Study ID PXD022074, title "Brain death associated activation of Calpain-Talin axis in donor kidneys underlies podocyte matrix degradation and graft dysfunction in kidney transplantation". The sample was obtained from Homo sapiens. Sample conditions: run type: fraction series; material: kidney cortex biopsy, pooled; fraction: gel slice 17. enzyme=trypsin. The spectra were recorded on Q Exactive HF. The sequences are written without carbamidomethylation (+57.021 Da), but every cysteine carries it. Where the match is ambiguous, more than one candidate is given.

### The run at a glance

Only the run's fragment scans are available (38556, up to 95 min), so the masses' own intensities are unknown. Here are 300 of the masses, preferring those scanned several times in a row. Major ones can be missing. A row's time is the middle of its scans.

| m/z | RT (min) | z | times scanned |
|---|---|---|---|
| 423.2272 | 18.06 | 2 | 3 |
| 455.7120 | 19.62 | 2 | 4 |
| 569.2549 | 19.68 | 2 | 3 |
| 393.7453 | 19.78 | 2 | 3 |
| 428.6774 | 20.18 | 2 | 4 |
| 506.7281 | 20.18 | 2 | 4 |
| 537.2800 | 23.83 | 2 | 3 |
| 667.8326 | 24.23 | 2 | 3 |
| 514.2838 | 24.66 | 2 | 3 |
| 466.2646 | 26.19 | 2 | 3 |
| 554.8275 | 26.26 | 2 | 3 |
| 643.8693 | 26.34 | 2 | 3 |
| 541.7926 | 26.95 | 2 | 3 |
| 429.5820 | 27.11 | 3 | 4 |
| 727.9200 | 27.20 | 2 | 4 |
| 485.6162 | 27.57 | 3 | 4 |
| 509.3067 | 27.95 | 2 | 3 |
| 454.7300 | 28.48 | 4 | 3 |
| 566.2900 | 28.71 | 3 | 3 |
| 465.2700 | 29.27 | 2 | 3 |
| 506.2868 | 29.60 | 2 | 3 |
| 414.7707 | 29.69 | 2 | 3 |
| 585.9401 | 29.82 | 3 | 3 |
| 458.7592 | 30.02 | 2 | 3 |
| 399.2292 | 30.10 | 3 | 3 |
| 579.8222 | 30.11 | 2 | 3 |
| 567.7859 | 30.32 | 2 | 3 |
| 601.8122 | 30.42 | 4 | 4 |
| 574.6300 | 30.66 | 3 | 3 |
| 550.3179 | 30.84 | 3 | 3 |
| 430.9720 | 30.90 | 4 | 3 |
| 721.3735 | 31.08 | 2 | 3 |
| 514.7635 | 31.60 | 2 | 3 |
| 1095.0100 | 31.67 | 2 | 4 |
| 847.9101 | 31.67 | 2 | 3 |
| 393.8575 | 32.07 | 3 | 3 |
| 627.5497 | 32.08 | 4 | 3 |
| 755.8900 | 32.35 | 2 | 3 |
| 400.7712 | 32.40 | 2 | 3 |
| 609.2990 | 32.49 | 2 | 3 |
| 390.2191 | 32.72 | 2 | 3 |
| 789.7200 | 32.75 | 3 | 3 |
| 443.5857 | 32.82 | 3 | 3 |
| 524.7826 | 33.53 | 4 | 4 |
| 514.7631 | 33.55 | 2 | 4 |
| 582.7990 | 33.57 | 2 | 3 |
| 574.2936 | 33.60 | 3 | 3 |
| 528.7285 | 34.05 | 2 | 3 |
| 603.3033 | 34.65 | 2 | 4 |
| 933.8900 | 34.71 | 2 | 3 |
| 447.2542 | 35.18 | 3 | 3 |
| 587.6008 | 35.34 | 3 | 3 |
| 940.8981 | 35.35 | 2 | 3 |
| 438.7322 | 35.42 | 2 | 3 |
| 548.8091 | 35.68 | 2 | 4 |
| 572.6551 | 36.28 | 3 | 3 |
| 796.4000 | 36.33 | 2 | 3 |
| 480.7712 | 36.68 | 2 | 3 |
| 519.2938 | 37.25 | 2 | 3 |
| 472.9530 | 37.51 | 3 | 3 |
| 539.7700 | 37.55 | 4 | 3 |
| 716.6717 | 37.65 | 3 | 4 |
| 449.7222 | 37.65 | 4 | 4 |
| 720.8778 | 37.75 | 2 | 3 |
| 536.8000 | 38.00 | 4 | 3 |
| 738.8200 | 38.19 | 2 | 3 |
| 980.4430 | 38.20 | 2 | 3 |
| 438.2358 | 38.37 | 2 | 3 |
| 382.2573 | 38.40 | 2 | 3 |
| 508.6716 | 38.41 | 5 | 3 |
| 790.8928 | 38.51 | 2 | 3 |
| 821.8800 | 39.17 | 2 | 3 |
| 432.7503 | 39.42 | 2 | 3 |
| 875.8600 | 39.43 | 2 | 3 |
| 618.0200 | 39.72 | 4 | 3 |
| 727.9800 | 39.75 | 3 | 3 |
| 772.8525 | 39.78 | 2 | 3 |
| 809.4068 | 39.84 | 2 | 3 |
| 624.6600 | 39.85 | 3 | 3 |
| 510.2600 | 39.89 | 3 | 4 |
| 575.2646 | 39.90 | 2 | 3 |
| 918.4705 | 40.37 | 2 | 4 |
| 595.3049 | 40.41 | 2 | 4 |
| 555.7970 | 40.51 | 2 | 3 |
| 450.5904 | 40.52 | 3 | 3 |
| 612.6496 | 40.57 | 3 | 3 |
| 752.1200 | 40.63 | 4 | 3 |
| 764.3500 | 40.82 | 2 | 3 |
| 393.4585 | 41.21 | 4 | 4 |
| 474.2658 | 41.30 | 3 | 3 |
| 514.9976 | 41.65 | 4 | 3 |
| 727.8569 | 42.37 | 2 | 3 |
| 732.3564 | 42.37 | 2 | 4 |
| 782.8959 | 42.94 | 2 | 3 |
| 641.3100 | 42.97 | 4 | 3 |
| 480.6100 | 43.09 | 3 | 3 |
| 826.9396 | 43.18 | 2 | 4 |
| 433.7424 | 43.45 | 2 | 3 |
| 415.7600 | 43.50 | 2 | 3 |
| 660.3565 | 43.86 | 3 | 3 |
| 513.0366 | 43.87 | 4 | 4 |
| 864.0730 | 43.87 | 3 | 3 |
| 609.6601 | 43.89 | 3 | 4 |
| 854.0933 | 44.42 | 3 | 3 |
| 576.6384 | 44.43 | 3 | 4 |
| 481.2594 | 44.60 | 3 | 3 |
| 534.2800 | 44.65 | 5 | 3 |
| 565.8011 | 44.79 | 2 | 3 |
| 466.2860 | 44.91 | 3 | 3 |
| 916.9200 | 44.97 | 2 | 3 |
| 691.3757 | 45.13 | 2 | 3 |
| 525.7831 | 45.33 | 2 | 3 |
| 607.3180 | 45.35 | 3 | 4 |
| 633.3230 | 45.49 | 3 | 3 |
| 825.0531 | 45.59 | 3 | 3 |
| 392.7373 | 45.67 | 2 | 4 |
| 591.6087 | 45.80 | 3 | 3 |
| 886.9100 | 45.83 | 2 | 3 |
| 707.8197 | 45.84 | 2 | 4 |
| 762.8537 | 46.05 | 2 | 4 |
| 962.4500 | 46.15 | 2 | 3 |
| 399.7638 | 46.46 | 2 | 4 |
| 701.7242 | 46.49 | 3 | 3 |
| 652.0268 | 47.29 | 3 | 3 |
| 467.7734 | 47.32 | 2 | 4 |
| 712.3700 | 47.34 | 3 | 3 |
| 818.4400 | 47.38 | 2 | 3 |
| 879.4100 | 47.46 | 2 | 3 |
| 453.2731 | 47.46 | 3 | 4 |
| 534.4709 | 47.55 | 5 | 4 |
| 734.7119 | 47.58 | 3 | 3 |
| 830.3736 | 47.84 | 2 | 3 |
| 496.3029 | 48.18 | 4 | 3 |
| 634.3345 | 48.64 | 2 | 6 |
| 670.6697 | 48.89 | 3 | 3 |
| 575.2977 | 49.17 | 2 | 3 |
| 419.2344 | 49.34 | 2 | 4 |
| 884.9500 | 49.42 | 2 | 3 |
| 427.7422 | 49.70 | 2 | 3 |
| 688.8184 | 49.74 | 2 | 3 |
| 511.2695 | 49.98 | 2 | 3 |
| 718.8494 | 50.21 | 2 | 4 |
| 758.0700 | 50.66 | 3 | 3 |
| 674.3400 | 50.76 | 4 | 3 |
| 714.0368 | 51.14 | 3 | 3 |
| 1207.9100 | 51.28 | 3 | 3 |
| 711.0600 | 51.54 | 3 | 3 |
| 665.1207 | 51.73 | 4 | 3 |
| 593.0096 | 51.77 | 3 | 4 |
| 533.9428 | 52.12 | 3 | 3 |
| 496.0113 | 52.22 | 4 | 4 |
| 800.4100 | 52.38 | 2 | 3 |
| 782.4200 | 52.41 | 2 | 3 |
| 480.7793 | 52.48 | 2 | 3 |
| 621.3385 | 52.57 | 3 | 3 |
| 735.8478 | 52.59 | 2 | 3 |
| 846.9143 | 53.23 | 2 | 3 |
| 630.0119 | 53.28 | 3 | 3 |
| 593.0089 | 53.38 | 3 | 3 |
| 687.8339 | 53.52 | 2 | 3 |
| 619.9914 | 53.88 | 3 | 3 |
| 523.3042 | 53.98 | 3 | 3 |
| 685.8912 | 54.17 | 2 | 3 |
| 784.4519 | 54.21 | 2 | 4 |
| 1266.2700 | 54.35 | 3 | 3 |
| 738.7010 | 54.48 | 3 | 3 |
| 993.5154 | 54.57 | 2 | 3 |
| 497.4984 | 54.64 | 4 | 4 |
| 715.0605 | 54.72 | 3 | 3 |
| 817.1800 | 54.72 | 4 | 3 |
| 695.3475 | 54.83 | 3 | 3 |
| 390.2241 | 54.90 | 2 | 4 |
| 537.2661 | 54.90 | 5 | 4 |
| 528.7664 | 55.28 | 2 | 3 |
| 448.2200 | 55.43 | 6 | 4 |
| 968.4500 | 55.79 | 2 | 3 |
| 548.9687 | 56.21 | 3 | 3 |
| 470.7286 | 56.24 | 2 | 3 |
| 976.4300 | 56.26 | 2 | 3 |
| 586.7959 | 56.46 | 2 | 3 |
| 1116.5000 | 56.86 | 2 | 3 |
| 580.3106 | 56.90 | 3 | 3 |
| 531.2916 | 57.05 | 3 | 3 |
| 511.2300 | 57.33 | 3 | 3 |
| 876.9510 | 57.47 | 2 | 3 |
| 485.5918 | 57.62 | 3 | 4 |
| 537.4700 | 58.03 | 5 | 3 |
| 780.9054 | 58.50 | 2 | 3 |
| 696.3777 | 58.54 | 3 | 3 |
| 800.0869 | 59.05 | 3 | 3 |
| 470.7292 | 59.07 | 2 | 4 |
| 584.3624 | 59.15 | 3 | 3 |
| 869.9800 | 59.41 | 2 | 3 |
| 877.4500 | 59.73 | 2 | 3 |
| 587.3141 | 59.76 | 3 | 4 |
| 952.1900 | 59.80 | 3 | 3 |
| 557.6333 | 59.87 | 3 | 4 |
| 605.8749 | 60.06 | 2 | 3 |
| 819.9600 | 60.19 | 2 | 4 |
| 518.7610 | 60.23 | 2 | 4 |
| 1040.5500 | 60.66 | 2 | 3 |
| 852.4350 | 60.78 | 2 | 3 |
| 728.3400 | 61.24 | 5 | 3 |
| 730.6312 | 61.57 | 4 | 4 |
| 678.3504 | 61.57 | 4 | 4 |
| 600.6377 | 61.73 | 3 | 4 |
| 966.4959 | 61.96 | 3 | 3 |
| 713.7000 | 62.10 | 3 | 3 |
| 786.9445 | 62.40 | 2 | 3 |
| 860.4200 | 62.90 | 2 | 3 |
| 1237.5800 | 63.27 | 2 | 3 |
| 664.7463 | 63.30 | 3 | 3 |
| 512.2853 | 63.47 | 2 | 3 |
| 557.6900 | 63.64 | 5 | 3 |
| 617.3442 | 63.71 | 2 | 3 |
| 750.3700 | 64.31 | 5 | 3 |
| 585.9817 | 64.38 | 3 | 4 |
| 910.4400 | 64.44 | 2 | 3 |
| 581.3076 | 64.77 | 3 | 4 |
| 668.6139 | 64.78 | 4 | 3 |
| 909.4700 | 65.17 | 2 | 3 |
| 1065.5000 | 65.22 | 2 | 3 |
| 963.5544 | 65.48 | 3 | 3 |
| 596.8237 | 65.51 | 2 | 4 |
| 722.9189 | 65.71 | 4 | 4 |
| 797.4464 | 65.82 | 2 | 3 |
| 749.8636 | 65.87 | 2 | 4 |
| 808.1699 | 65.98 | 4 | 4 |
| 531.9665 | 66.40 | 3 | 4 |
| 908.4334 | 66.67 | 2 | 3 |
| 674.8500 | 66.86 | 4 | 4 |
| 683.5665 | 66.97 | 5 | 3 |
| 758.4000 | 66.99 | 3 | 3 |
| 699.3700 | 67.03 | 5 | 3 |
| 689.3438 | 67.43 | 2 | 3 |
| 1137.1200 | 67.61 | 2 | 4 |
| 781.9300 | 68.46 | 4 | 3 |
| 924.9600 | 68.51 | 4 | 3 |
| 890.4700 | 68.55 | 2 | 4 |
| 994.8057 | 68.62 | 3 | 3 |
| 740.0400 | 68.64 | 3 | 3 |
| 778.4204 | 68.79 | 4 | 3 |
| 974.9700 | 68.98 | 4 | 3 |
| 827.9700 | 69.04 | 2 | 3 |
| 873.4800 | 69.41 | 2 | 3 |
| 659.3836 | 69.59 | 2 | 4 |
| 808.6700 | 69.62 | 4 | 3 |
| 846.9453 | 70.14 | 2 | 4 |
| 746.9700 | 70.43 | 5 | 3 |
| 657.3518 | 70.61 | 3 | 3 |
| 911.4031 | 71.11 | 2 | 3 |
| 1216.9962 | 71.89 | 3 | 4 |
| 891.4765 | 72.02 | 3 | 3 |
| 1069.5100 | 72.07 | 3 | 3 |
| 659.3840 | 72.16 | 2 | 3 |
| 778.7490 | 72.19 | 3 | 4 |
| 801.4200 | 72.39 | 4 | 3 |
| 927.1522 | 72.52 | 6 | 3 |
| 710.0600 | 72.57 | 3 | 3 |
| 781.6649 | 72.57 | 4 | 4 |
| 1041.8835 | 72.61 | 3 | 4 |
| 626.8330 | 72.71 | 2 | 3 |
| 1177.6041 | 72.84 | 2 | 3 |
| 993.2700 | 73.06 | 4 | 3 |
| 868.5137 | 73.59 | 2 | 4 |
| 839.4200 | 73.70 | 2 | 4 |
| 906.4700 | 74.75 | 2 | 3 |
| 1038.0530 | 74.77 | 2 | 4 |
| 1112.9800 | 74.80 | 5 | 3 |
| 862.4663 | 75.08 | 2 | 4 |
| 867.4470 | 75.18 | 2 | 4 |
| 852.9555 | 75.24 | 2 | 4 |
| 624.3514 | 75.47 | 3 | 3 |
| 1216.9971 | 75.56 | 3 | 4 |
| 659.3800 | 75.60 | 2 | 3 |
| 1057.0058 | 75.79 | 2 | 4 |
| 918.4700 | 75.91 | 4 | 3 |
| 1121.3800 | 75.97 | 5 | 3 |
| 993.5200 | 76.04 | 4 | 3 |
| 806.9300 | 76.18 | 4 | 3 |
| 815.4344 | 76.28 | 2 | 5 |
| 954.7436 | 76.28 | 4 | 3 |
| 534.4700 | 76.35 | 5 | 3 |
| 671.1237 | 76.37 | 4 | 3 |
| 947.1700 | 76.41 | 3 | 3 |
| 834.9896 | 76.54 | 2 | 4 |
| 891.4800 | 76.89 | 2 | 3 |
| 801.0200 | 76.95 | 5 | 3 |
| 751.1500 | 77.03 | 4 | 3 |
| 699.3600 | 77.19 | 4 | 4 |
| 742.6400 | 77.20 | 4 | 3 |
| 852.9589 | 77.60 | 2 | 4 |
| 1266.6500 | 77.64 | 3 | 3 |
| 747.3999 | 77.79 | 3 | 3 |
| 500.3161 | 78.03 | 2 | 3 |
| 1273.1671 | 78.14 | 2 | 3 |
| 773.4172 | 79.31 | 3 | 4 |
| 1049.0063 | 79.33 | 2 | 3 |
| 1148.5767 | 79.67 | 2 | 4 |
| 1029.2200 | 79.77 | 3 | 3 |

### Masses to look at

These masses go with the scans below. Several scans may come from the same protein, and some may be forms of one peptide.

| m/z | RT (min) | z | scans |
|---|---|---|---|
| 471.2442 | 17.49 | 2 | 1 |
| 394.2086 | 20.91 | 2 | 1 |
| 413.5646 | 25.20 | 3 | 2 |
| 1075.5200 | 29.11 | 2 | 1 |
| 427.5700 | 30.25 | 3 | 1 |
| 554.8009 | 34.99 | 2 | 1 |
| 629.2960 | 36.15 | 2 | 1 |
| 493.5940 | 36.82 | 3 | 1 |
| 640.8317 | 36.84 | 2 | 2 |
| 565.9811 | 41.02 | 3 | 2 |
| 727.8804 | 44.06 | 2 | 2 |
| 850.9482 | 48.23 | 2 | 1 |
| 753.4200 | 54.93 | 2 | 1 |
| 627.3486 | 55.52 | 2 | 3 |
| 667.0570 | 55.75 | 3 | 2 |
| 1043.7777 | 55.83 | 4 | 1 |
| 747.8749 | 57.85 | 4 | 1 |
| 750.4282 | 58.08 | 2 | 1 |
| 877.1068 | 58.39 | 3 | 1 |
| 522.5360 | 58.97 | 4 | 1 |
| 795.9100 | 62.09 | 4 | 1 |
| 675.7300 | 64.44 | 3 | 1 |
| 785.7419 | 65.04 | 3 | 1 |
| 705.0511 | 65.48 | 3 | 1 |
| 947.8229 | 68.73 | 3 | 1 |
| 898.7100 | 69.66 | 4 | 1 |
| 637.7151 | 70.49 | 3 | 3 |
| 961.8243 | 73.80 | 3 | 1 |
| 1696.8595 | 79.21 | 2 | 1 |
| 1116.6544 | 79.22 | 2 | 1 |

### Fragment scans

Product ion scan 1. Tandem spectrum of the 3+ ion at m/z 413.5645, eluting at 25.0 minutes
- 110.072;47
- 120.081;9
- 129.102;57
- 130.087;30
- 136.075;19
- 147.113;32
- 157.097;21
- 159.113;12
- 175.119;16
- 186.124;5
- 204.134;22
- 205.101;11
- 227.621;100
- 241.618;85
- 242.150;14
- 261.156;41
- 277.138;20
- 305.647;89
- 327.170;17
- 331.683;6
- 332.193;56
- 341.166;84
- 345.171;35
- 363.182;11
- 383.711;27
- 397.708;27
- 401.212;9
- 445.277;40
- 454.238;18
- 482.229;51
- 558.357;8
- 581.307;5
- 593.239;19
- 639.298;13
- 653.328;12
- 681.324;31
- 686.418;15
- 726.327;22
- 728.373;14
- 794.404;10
Assignment: RMGHAGAIIAGGK, probability 99%
Assigned peaks:
mz,ion
110.072,imm(H)
129.102,y1-18
130.087,y1-17
147.113,y1
186.124,y2-18
204.134,y2
241.618,b4^2
242.150,internal GAI
261.156,y3
277.138,b5^2
305.647,b6^2
332.193,y4
341.166,b7^2
345.171,b3
397.708,b8^2
445.277,y5
482.229,b4
558.357,y6
653.328,a7
681.324,b7
686.418,y8
794.404,b8

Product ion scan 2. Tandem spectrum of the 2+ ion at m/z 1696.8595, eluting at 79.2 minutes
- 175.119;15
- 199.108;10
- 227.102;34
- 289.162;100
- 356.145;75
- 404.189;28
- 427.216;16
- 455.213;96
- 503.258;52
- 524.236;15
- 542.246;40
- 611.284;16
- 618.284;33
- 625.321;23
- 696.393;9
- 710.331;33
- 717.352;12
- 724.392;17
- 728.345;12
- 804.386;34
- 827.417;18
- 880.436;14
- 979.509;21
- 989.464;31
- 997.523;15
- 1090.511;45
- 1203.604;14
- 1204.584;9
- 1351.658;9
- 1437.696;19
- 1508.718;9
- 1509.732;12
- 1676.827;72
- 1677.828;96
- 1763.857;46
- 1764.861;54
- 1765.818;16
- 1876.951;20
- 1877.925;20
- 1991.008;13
Assignment: IGVPEEVSSVVCFLLSPAASFITGQSVDVDGGR, probability 99%
Assigned peaks:
mz,ion
175.119,y1
199.108,internal PE-28
227.102,internal PE
289.162,y3
356.145,internal PEE
404.189,y4
455.213,internal VPEE
503.258,y5
542.246,internal PEEVS
618.284,y6
625.321,b6
696.393,a7
717.352,y7
724.392,b7
804.386,y8
880.436,b9-18
979.509,b10-18
989.464,y10
997.523,b10
1090.511,y11
1203.604,y12
1437.696,y14
1676.827,y17
1677.828,y17 iso1
1763.857,y18
1764.861,y18 iso1
1876.951,y19

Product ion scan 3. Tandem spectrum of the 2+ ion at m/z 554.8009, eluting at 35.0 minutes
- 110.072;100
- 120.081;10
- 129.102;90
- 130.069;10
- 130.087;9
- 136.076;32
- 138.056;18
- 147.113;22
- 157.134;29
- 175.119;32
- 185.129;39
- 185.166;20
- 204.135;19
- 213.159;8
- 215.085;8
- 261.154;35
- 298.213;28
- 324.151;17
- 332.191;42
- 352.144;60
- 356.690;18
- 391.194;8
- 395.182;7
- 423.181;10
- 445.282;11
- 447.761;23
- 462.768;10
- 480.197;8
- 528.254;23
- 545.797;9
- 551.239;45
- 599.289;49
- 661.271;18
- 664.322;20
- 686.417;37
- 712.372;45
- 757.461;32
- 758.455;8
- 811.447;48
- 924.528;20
Against scan 1, the neutral mass is about 130.08 Da lighter. Recurring here: that scan's y1, y2, y3, y4, y5 and y8. Shifted by that mass: that scan's b3 to 215.085 (b2 here), b4 to 352.144 (b3 here), b7 to 551.239 (b6 here), b8 to 664.322 (b7 here).
Assignment: (+26.02)-MGHAGAIIAGGK, probability 90%
Assigned peaks:
mz,ion
110.072,imm(H)
129.102,y1-18
130.069,a1
130.087,y1-17
147.113,y1
157.134,internal AI-28
185.129,internal AI
204.135,y2
215.085,b2
261.154,y3
298.213,internal AII
324.151,a3
332.191,y4
352.144,b3
423.181,b4
445.282,y5
447.761,y10^2
480.197,b5
545.797,precursor-18^2
551.239,b6
664.322,b7
686.417,y8
757.461,y9

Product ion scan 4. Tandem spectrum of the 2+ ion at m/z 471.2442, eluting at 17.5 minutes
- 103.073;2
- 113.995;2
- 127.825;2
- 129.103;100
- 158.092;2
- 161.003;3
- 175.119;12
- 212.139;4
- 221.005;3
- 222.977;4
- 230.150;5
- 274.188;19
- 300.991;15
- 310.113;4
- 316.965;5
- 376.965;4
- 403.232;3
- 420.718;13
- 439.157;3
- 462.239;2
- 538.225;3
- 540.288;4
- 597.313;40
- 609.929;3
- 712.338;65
Assignment: TKDGHEVR, probability 99%
Assigned peaks:
mz,ion
158.092,y1-17
175.119,y1
212.139,b2-18
230.150,b2
274.188,y2
310.113,internal DGH
403.232,y3
420.718,y7^2
439.157,internal DGHE
462.239,precursor-18^2
540.288,y4
597.313,y5
712.338,y6

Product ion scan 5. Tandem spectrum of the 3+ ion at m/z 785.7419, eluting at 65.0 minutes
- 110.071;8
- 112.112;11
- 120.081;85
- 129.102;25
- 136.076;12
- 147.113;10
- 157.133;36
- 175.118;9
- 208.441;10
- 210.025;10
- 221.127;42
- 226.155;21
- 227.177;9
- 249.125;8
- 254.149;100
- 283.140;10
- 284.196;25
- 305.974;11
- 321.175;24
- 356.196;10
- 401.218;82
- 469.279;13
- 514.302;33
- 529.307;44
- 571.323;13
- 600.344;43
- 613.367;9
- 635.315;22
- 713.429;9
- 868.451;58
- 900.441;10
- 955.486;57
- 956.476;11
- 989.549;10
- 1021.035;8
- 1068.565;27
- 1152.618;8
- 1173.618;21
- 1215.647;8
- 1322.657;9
Assignment: (+26.02)-INFLVNNGGGQFLSPAEHISSK, probability 90%
Assigned peaks:
mz,ion
110.071,imm(H)
112.112,a1
120.081,imm(F)
129.102,y1-18
147.113,y1
226.155,a2
254.149,b2
321.175,y3
401.218,b3
514.302,b4
571.323,y5
613.367,b5
635.315,internal PAEHIS
868.451,y8
955.486,b9
1068.565,y10
1215.647,y11

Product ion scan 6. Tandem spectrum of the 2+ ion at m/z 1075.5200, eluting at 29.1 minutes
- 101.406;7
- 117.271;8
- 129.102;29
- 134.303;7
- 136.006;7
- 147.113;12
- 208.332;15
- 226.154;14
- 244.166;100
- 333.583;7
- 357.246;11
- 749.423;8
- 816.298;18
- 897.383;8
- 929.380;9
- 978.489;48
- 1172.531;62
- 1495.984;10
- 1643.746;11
Assignment: IKQHLENDPGSNEDTDIPK, probability 90%
Assigned peaks:
mz,ion
129.102,y1-18
147.113,y1
226.154,y2-18
244.166,y2
357.246,y3
749.423,b6
897.383,b16^2
978.489,b8
1172.531,y11
1643.746,y15

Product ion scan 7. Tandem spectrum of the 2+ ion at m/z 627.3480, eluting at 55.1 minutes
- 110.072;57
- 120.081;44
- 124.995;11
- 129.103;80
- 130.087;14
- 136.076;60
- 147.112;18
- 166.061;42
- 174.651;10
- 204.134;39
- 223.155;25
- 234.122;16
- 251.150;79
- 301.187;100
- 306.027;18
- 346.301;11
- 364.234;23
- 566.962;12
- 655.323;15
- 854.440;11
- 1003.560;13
Assignment: IHLFDIDVPGK, probability 99%
Assigned peaks:
mz,ion
110.072,imm(H)
120.081,imm(F)
129.103,y1-18
130.087,y1-17
147.112,y1
204.134,y2
223.155,a2
251.150,b2
301.187,y3
364.234,b3
854.440,b7

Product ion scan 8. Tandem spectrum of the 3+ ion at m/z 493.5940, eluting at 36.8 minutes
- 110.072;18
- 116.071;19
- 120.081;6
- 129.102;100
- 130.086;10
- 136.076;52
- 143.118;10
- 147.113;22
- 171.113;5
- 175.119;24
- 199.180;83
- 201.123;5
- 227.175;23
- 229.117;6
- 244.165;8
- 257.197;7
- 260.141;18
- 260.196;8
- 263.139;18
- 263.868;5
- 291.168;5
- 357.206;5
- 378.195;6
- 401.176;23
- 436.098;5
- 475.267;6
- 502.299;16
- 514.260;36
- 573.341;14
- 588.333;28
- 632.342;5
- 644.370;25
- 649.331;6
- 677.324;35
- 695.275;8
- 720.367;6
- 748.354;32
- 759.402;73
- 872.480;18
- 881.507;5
Assignment: (+42.01)-RSDLYAVEMKKP, probability 80%
Assigned peaks:
mz,ion
116.071,y1
136.076,imm(Y)
244.165,y2
357.206,y6-18^2
401.176,b3
514.260,b4
632.342,y5
649.331,a5
677.324,b5
720.367,a6
748.354,b6

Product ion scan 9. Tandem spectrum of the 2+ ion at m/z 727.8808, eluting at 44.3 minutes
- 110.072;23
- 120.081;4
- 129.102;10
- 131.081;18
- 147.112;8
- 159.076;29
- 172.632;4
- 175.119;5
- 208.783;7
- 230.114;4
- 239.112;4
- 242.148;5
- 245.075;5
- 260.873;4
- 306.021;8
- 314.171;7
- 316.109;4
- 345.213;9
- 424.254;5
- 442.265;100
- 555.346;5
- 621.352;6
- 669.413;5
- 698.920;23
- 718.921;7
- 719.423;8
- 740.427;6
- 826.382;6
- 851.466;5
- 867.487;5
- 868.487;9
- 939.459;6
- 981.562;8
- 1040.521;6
Assignment: SAADELQANLPPTK, probability 99%
Assigned peaks:
mz,ion
129.102,y1-18
131.081,a2
147.112,y1
159.076,b2
230.114,b3
242.148,internal LQ
245.075,internal DE
345.213,y3
424.254,y4-18
442.265,y4
555.346,y5
740.427,y7
851.466,y8-17
868.487,y8
981.562,y9

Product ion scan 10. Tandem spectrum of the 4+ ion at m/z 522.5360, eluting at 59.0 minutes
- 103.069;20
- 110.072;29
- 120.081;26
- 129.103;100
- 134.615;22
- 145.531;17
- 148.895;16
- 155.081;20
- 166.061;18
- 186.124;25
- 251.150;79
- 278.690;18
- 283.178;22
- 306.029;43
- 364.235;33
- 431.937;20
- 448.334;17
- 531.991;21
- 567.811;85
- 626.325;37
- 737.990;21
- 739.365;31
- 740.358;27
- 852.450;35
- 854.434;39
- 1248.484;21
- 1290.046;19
Compared with scan 7, this peptide measures about 833.43 Da heavier. The peaks in common include scan 7's b2, b3 and b7.
Assignment: IHLFDIDVPGKITFQESK, probability 90%
Assigned peaks:
mz,ion
110.072,imm(H)
120.081,imm(F)
129.103,y1-18
155.081,internal PG
186.124,internal GK
251.150,b2
283.178,internal PGK
364.235,b3
567.811,y10^2
626.325,b5
739.365,y6
852.450,y7
854.434,b7

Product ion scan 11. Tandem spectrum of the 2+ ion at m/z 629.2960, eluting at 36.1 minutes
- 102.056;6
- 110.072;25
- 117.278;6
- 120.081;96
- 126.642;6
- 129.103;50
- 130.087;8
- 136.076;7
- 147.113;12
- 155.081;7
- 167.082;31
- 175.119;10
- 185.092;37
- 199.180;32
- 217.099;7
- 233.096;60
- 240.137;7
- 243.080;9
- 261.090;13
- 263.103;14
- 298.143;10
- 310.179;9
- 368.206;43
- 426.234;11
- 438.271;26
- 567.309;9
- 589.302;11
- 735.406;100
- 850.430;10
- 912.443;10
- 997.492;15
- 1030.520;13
Assignment: EMFDPAEKYK, probability 99%
Assigned peaks:
mz,ion
102.056,a1
120.081,imm(F)
129.103,y1-18
130.087,y1-17
136.076,imm(Y)
147.113,y1
233.096,a2
243.080,b2-18
261.090,b2
263.103,internal FD
310.179,y2
368.206,y6^2
426.234,internal PAEK
438.271,y3
567.309,y4
589.302,internal PAEKY
735.406,y6
850.430,y7
997.492,y8

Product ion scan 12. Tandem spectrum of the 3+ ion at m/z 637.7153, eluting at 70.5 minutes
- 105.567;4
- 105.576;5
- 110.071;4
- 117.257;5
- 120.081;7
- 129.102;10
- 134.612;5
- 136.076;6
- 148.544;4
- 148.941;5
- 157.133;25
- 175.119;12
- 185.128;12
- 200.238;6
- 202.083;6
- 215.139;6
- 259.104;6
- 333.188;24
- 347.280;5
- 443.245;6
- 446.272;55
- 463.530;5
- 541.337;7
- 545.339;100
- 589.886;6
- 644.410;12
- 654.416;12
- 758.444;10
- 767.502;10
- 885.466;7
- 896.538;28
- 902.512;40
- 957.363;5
Assignment: AIVKELLELGSNVVIASR, probability 99%
Assigned peaks:
mz,ion
157.133,a2
175.119,y1
185.128,b2
202.083,internal SN
259.104,internal GSN
333.188,y3
443.245,y9-17^2
446.272,y4
541.337,b5
545.339,y5
644.410,y6
654.416,b6
758.444,y7
767.502,b7
885.466,y9-17
896.538,b8
902.512,y9

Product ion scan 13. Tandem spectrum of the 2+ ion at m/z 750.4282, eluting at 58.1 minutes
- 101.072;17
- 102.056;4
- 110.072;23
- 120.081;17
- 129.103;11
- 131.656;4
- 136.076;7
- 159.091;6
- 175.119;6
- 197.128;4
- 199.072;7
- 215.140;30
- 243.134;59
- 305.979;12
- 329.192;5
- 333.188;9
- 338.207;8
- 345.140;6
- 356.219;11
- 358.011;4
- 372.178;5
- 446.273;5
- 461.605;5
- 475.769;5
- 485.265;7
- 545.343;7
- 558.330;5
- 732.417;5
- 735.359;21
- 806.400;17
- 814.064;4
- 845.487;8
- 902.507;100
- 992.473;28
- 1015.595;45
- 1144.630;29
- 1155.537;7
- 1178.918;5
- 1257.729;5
Against scan 12, the neutral mass is about 411.28 Da lighter. The peaks in common include scan 12's y1, y3, y4, y5 and y9. Moved by the same mass: scan 12's b6 to 243.134 (b2 here), b7 to 356.219 (b3 here), b8 to 485.265 (b4 here).
Assignment: ELLELGSNVVIASR, probability 99%
Assigned peaks:
mz,ion
102.056,a1
175.119,y1
215.140,a2
243.134,b2
333.188,y3
338.207,b3-18
356.219,b3
446.273,y4
485.265,b4
545.343,y5
845.487,y8
902.507,y9
1015.595,y10
1144.630,y11
1257.729,y12

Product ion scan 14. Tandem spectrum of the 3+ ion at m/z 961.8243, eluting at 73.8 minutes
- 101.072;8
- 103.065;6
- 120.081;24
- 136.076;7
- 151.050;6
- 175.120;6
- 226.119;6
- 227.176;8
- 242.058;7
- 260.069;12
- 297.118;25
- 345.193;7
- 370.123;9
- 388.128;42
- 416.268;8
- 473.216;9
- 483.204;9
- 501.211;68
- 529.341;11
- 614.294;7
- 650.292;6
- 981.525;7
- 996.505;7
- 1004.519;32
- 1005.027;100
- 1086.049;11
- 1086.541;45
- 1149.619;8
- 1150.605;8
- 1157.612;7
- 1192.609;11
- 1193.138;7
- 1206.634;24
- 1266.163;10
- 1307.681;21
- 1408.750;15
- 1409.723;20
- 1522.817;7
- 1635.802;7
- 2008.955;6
Assignment: (+42.01)-GCQLLVYPGAFNLTTGPAHWELLQR, probability 85%
Assigned peaks:
mz,ion
101.072,imm(Q)
120.081,imm(F)
136.076,imm(Y)
175.120,y1
226.119,internal PGA
227.176,internal LL
242.058,b2-18
260.069,b2
370.123,b3-18
388.128,b3
473.216,a4
483.204,b4-18
501.211,b4
529.341,y4
614.294,b5
981.525,y7
1004.519,y18^2
1086.049,y19^2
1149.619,y9
1206.634,y10
1307.681,y11

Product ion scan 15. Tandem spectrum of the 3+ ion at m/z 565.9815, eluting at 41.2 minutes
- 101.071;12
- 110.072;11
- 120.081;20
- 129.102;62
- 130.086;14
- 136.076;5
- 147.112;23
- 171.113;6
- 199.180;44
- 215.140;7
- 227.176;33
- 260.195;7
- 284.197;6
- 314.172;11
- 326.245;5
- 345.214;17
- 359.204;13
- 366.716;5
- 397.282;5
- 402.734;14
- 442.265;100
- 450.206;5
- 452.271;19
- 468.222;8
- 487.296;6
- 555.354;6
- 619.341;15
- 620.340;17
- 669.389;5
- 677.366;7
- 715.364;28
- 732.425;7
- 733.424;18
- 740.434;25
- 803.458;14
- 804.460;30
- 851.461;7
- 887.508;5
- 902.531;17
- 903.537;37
Against scan 9, this peptide measures about 241.18 Da heavier. Shared peaks include that scan's y1, y3, y4, y5 and y7.
Assignment: LKSAADELQANLPPTK, probability 90%
Assigned peaks:
mz,ion
101.071,imm(Q)
129.102,y1-18
130.086,y1-17
147.112,y1
345.214,y3
442.265,y4
555.354,y5
669.389,y6
715.364,b7
740.434,y7
851.461,y8-17

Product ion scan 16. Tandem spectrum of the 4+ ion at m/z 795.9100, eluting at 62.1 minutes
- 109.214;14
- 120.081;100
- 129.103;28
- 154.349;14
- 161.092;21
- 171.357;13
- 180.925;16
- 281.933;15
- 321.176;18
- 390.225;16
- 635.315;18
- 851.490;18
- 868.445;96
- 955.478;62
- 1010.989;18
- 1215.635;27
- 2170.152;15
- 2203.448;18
Assignment: STLDTFGKINFLVNN(+0.98)GGGQFLSPAEHISSK with an M+1 precursor, probability 25%; alternatively STLDTFGKINFLVNNGGGQFLSPAEHISSK with an M+2 precursor, probability 20%; alternatively STLDTFGKIN(+0.98)FLVNNGGGQFLSPAEHISSK with an M+1 precursor, probability 5%; alternatively STLDTFGKINFLVN(+0.98)NGGGQFLSPAEHISSK with an M+1 precursor, probability 5%
Assigned peaks, assuming the first:
mz,ion
120.081,imm(F)
129.103,y1-18
161.092,y3^2
321.176,y3
635.315,internal PAEHIS
868.445,y8
955.478,y9
1215.635,y11

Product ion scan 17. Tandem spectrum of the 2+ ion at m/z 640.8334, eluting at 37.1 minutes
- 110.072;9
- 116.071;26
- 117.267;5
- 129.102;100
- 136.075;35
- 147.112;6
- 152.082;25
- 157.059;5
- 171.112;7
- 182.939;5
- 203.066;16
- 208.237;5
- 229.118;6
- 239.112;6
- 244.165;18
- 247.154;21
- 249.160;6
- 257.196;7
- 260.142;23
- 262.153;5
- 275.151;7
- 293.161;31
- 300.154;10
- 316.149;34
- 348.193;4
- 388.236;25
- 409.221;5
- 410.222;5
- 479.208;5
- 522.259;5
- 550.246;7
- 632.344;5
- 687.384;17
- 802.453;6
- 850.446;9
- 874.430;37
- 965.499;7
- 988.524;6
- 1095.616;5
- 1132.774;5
Assignment: SDLYAVEMKKP, probability 99%
Assigned peaks:
mz,ion
116.071,y1
136.075,imm(Y)
203.066,b2
244.165,y2
300.154,internal AVE
316.149,b3
348.193,internal LYA
388.236,internal MKK
479.208,b4
522.259,a5
550.246,b5
632.344,y5
802.453,y7
965.499,y8

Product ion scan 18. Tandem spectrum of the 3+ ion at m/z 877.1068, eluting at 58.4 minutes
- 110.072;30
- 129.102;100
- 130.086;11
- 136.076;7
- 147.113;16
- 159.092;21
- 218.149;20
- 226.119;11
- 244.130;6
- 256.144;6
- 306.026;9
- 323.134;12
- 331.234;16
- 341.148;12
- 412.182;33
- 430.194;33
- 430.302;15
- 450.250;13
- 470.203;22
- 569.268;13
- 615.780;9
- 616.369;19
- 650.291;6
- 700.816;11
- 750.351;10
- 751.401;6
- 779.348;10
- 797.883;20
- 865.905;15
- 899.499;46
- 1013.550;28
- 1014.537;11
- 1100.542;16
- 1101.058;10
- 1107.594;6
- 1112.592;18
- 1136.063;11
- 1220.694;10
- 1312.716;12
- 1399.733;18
Assignment: DDKASYVAWGHSTVVNPWGEVLAK, probability 99%
Assigned peaks:
mz,ion
110.072,imm(H)
129.102,y1-18
130.086,y1-17
136.076,imm(Y)
147.113,y1
159.092,imm(W)
218.149,y2
244.130,internal DK
331.234,y3
341.148,b3-18
412.182,b4-18
430.194,b4
430.302,y4
450.250,y8^2
470.203,internal PWGE
569.268,internal PWGEV
615.780,b11^2
616.369,y6
650.291,b12-18^2
700.816,b13-18^2
750.351,b14-18^2
779.348,b7
865.905,b16^2
899.499,y8
1013.550,y9
1100.542,y20^2
1112.592,y10
1136.063,y21^2
1312.716,y12
1399.733,y13

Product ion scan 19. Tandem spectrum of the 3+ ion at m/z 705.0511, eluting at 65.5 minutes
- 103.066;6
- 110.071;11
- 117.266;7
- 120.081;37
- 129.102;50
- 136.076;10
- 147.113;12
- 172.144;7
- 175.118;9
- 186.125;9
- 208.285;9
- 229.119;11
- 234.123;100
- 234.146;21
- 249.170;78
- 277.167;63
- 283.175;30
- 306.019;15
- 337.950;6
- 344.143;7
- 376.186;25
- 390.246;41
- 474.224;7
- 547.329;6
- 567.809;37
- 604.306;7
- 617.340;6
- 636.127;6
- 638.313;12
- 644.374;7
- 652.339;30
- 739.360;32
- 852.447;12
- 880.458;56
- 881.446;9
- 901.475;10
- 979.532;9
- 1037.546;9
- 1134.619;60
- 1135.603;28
Against scan 10, this peptide measures about 26.02 Da heavier. Shared peaks include scan 10's y6, y7 and y10^2. Moved by the same mass: that scan's b2 to 277.167, b3 to 390.246, b5 to 652.339, b7 to 880.458.
Assignment: (+26.02)-IHLFDIDVPGKITFQESK, probability 85%
Assigned peaks:
mz,ion
110.071,imm(H)
120.081,imm(F)
129.102,y1-18
147.113,y1
186.125,internal GK
229.119,internal DI
234.146,y2
249.170,a2
277.167,b2
283.175,internal PGK
344.143,internal DID
376.186,internal LFD
390.246,b3
474.224,y4-17
567.809,y10^2
617.340,y11^2
638.313,y5
644.374,internal PGKITF
652.339,b5
739.360,y6
852.447,y7
880.458,b7
979.532,b8
1037.546,y9
1134.619,y10

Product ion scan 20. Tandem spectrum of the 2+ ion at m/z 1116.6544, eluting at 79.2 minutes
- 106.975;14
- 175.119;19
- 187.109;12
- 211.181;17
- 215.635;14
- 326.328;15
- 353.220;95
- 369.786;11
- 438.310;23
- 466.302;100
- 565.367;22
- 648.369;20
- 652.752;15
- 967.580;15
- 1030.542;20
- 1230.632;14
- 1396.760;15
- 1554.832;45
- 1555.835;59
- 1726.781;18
Assignment: (+26.02)-VLNLVLPNLSLGPIDSSVLSR, probability 40%
Assigned peaks:
mz,ion
175.119,y1
187.109,internal SV
211.181,a2
353.220,b3
438.310,a4
466.302,b4
565.367,b5
648.369,y6
1030.542,y10
1554.832,y15
1555.835,y15 iso1

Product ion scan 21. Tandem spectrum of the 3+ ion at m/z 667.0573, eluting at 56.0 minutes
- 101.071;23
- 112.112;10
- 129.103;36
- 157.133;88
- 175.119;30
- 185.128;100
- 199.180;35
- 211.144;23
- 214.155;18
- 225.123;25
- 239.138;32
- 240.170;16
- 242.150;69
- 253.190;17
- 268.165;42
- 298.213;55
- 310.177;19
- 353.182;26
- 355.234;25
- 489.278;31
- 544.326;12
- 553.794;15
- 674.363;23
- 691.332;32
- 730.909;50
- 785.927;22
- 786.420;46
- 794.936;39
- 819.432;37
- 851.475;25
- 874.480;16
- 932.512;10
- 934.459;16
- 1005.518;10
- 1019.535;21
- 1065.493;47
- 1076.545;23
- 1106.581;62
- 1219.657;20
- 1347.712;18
Assignment: LALIQLQISSIKSDNVTR, probability 99%
Assigned peaks:
mz,ion
101.071,imm(Q)
157.133,a2
175.119,y1
185.128,b2
214.155,internal IQ-28
242.150,internal IQ
298.213,b3
355.234,internal LIQ
489.278,y4
553.794,y10^2
674.363,y12^2
691.332,y6
730.909,y13^2
785.927,y14-18^2
786.420,y14-17^2
794.936,y14^2
819.432,y7
851.475,y15^2
932.512,y8
1019.535,y9
1106.581,y10
1219.657,y11
1347.712,y12

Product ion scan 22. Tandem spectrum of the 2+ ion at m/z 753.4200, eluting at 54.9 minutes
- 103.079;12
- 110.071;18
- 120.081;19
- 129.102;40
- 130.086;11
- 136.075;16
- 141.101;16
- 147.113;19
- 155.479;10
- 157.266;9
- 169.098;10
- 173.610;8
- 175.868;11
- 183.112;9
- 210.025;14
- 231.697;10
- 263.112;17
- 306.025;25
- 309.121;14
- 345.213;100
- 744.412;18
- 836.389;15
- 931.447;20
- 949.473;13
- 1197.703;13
Assignment: (+42.01)-EHGGSIVNIIVPTK, probability 40%
Assigned peaks:
mz,ion
110.071,imm(H)
129.102,y1-18
130.086,y1-17
147.113,y1
309.121,b2
345.213,y3
744.412,precursor-18^2
836.389,b8
949.473,b9

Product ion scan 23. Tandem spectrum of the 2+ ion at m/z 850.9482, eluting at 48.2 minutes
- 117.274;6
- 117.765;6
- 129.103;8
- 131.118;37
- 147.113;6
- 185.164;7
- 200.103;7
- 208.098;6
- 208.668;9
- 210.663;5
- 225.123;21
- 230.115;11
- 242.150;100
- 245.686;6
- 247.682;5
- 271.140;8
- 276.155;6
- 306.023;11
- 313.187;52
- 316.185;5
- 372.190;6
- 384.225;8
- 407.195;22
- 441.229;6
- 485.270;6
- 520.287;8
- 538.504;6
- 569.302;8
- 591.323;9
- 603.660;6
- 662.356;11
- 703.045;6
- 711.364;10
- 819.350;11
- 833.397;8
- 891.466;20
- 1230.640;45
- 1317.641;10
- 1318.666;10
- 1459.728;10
Assignment: LQAASPELTQAAIMEK, probability 99%
Assigned peaks:
mz,ion
129.103,y1-18
147.113,y1
200.103,internal QA
225.123,b2-17
230.115,internal TQ
242.150,b2
271.140,internal QAA
276.155,y2
313.187,b3
372.190,internal TQAA
384.225,b4
407.195,y3
520.287,y4
591.323,y5
662.356,y6
891.466,y8
1230.640,y11

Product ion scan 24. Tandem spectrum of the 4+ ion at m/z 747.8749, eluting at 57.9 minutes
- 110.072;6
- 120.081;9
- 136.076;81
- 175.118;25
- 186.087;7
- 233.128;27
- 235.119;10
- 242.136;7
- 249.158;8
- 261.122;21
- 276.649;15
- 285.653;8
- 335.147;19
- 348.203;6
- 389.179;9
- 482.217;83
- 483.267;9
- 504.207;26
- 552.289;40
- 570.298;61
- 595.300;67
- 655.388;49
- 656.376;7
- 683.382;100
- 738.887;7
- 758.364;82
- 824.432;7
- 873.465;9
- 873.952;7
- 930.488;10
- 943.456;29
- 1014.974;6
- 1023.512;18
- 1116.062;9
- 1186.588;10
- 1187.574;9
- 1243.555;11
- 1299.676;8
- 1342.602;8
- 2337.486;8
Assignment: RTPQSIPYQDLPHLVNADGQYLFCR, probability 99%
Assigned peaks:
mz,ion
110.072,imm(H)
120.081,imm(F)
136.076,imm(Y)
175.118,y1
186.087,internal NA
233.128,b4-18^2
235.119,internal PH
242.136,b4^2
261.122,internal PY
276.649,b5-18^2
285.653,b5^2
335.147,y2
348.203,internal LPH
389.179,internal PYQ
482.217,y3
483.267,b4
504.207,internal PYQD
552.289,b5-18
570.298,b5
595.300,y4
655.388,a6
683.382,b6
758.364,y5
873.465,b15^2
930.488,b16^2
943.456,y7
1014.974,y17-17^2
1023.512,b18^2
1116.062,b20^2
1186.588,b10
1243.555,y10
1299.676,b11
1342.602,y11

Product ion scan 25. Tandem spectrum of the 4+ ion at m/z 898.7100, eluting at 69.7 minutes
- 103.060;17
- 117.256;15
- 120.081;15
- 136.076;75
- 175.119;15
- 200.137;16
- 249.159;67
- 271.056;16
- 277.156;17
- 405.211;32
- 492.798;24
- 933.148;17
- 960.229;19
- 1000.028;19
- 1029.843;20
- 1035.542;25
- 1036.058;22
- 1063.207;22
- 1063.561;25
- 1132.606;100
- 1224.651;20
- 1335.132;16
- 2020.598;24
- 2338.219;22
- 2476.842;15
Assignment: LYQVEYAM(+15.99)EAIGHAGTCLGILANDGVLLAAERR with an M+1 precursor, probability 90%
Assigned peaks:
mz,ion
136.076,imm(Y)
175.119,y1
249.159,a2
277.156,b2
405.211,b3
492.798,y9^2
1000.028,y19^2
1029.843,y29^3
1035.542,y20^2
1132.606,y22^2
1224.651,y24^2

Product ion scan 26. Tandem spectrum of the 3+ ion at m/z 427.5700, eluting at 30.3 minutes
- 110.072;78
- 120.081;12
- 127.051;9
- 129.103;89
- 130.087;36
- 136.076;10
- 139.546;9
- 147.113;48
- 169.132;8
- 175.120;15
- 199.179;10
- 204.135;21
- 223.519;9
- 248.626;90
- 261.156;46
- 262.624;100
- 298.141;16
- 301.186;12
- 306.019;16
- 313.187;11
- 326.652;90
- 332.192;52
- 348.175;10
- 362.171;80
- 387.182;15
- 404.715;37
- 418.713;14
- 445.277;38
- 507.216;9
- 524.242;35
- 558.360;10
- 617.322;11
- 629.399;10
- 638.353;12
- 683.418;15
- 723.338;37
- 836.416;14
Relative to scan 1, the neutral mass is about 42.02 Da heavier. Recurring here: scan 1's y1, y2, y3, y4, y5 and y6. Moved by the same mass, divided by the ion's charge: scan 1's b3 to 387.182, b4 to 524.242, b4^2 to 262.624, b5^2 to 298.141, b6^2 to 326.652.
Assignment: (+26.02)-RM(+15.99)GHAGAIIAGGK, probability 90%
Assigned peaks:
mz,ion
110.072,imm(H)
129.103,y1-18
130.087,y1-17
147.113,y1
204.135,y2
261.156,y3
262.624,b4^2
298.141,b5^2
313.187,internal AGAI
326.652,b6^2
332.192,y4
362.171,b7^2
387.182,b3
418.713,b8^2
445.277,y5
507.216,b4-17
524.242,b4
558.360,y6
629.399,y7
723.338,b7
836.416,b8

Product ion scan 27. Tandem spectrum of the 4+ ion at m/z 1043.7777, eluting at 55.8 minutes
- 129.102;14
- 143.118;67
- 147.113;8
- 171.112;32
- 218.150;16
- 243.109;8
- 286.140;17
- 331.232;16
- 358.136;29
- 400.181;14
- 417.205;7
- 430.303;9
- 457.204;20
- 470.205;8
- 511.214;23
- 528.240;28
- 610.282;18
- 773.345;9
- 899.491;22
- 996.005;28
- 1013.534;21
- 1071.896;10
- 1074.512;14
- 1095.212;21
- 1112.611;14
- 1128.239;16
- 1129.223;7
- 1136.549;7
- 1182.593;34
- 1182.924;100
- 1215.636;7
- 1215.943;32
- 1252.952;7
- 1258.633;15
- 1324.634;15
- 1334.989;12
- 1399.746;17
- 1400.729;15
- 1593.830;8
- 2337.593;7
Compared with scan 18, the neutral mass is about 1542.78 Da heavier. Recurring here: scan 18's y1, y2, y3, y4, y8, y9, y10 and y13.
Assignment: AVDNQVYVATASPARDDKASYVAWGHSTVVNPWGEVLAK, probability 90%
Assigned peaks:
mz,ion
129.102,y1-18
143.118,a2
147.113,y1
171.112,b2
218.150,y2
243.109,internal NQ
286.140,b3
331.232,y3
358.136,internal DNQ
400.181,b4
430.303,y4
457.204,internal VDNQ
470.205,internal PWGE
511.214,b5-17
528.240,b5
610.282,b6-17
773.345,b7-17
899.491,y8
1013.534,y9
1095.212,y31^3
1112.611,y10
1128.239,y32^3
1182.593,y33^3
1182.924,y33^3 iso1
1215.636,y34^3
1399.746,y13
1593.830,y15

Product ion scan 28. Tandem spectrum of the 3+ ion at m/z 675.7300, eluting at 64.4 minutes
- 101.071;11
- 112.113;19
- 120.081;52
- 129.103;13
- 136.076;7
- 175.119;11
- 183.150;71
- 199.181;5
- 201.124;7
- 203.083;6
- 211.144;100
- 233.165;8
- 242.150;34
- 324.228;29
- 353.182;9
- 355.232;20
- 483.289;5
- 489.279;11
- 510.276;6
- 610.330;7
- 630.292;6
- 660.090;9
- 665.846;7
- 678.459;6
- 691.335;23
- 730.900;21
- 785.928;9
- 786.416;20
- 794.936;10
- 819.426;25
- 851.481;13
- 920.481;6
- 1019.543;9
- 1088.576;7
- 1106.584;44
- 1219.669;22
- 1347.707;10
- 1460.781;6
Relative to scan 21, this peptide measures about 26.02 Da heavier. The peaks in common include that scan's y7, y9, y10, y11, y12, y13^2, y14^2 and y15^2. Shifted by that mass: that scan's b2 to 211.144, b3 to 324.228.
Assignment: (+26.02)-LALIQLQISSIKSDNVTR, probability 85%
Assigned peaks:
mz,ion
101.071,imm(Q)
112.113,a1
175.119,y1
183.150,a2
201.124,internal IS
211.144,b2
242.150,internal IQ
324.228,b3
355.232,internal LIQ
483.289,internal IQLQ
489.279,y4
510.276,y9^2
610.330,y11^2
665.846,y12-17^2
678.459,b6
691.335,y6
730.900,y13^2
785.928,y14-18^2
786.416,y14-17^2
794.936,y14^2
819.426,y7
851.481,y15^2
1019.543,y9
1088.576,y10-18
1106.584,y10
1219.669,y11
1347.707,y12
1460.781,y13

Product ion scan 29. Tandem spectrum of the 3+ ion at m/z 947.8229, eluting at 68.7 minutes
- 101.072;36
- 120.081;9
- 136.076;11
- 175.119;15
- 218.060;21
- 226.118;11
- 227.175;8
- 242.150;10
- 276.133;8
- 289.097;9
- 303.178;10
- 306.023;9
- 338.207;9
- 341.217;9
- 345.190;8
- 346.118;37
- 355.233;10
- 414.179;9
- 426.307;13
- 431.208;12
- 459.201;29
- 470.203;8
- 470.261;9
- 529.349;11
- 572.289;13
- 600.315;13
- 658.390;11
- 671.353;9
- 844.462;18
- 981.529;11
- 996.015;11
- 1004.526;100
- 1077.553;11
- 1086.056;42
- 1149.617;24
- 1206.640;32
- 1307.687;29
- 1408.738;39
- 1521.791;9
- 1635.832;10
Against scan 14, this peptide measures about 42.00 Da lighter. The peaks in common include that scan's y1, y4, y7, y9, y10, y11, y18^2 and y19^2. Shifted by that mass: scan 14's b2 to 218.060, b3 to 346.118, b4 to 459.201, b5 to 572.289.
Assignment: GCQLLVYPGAFNLTTGPAHWELLQR, probability 99%
Assigned peaks:
mz,ion
101.072,imm(Q)
120.081,imm(F)
136.076,imm(Y)
175.119,y1
218.060,b2
226.118,internal PGA
227.175,internal LL
242.150,internal QL
276.133,internal GAF
289.097,internal CQ
303.178,y2
346.118,b3
355.233,internal QLL
431.208,a4
459.201,b4
529.349,y4
572.289,b5
600.315,internal PGAFNL
658.390,y5
671.353,b6
844.462,y6
981.529,y7
996.015,y18-17^2
1004.526,y18^2
1077.553,y19-17^2
1086.056,y19^2
1149.617,y9
1206.640,y10
1307.687,y11
1408.738,y12
1635.832,b15

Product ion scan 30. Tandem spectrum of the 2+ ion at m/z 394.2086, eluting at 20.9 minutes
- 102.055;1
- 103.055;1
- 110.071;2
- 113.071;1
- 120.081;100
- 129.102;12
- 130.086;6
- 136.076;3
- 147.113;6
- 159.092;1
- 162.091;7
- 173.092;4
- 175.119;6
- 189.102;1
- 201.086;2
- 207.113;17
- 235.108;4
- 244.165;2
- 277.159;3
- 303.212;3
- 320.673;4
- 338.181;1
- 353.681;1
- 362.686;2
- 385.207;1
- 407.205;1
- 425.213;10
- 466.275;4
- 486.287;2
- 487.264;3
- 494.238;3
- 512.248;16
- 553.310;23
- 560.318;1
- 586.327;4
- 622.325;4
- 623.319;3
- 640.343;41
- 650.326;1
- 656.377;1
Assignment: YAATHPK, probability 65%
Assigned peaks:
mz,ion
110.071,imm(H)
129.102,y1-18
130.086,y1-17
136.076,imm(Y)
147.113,y1
207.113,a2
235.108,b2
244.165,y2
277.159,y5^2
385.207,precursor-18^2
407.205,internal ATHP
553.310,y5

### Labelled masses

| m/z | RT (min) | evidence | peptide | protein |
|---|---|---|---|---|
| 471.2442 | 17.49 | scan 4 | TKDGHEVR | NABP2 (or a close relative) |
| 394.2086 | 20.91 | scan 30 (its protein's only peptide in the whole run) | YAATHPK (uncertain) | CDNF, if the peptide is right (rests on one peptide) |
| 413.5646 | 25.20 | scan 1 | RMGHAGAIIAGGK | SUCLG1 |
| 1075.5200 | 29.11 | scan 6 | IKQHLENDPGSNEDTDIPK | TXNL1 |
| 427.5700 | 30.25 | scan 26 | (+26.02)-RM(+15.99)GHAGAIIAGGK | SUCLG1 |
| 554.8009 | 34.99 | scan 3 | (+26.02)-MGHAGAIIAGGK | SUCLG1 |
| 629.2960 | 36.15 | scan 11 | EMFDPAEKYK | CASP6 |
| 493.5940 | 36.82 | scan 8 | (+42.01)-RSDLYAVEMKKP (uncertain) | NIT2, if the peptide is right |
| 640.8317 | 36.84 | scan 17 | SDLYAVEMKKP | NIT2 |
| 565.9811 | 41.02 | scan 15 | LKSAADELQANLPPTK | PECR |
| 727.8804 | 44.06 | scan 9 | SAADELQANLPPTK | PECR |
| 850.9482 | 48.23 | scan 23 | LQAASPELTQAAIMEK | DDC |
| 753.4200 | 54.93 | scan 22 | (+42.01)-EHGGSIVNIIVPTK (only a guess) | PECR, if the peptide is right |
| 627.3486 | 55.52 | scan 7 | IHLFDIDVPGK | NIT2 |
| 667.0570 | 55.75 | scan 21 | LALIQLQISSIKSDNVTR | NIT2 |
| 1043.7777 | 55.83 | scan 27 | AVDNQVYVATASPARDDKASYVAWGHSTVVNPWGEVLAK | NIT2 |
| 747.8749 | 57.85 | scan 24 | RTPQSIPYQDLPHLVNADGQYLFCR | MGLL |
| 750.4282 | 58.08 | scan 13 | ELLELGSNVVIASR | PECR |
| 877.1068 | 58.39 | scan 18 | DDKASYVAWGHSTVVNPWGEVLAK | NIT2 |
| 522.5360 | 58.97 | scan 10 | IHLFDIDVPGKITFQESK | NIT2 |
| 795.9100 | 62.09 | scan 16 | STLDTFGKINFLVNN(+0.98)GGGQFLSPAEHISSK with an M+1 precursor (only a guess) | PECR, if the peptide is right |
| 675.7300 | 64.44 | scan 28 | (+26.02)-LALIQLQISSIKSDNVTR | NIT2 |
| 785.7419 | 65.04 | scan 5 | (+26.02)-INFLVNNGGGQFLSPAEHISSK | PECR |
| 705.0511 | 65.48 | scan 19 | (+26.02)-IHLFDIDVPGKITFQESK | NIT2 |
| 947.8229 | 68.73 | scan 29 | GCQLLVYPGAFNLTTGPAHWELLQR | NIT2 |
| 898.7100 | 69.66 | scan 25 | LYQVEYAM(+15.99)EAIGHAGTCLGILANDGVLLAAERR with an M+1 precursor | PSMA4 |
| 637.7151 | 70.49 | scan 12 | AIVKELLELGSNVVIASR | PECR |
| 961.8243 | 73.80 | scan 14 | (+42.01)-GCQLLVYPGAFNLTTGPAHWELLQR | NIT2 |
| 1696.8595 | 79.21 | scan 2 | IGVPEEVSSVVCFLLSPAASFITGQSVDVDGGR | PECR |
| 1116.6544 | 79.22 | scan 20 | (+26.02)-VLNLVLPNLSLGPIDSSVLSR (only a guess) | MGLL, if the peptide is right |

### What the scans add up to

- Scans 1, 3 and 26: 2 peptides of Succinate--CoA ligase [ADP/GDP-forming] subunit alpha, mitochondrial (SUCLG1, P53597). These scans cover residues 296-308 of its 346 residues.
- Scans 2, 5, 9, 12, 13 and 15: 6 peptides of Peroxisomal trans-2-enoyl-CoA reductase (PECR, Q9BY49). These scans cover residues 33-50, 55-70, 101-122 and 233-265 of its 303 residues. Scans 16 and 22 may belong here too.
- Scans 7, 10, 14, 17, 18, 19, 21, 27, 28 and 29: 7 peptides of Omega-amidase NIT2 (NIT2, Q9NQR4). These scans cover residues 6-23, 113-130, 169-193, 196-234 and 266-276 of its 276 residues. Scan 8 may belong here too.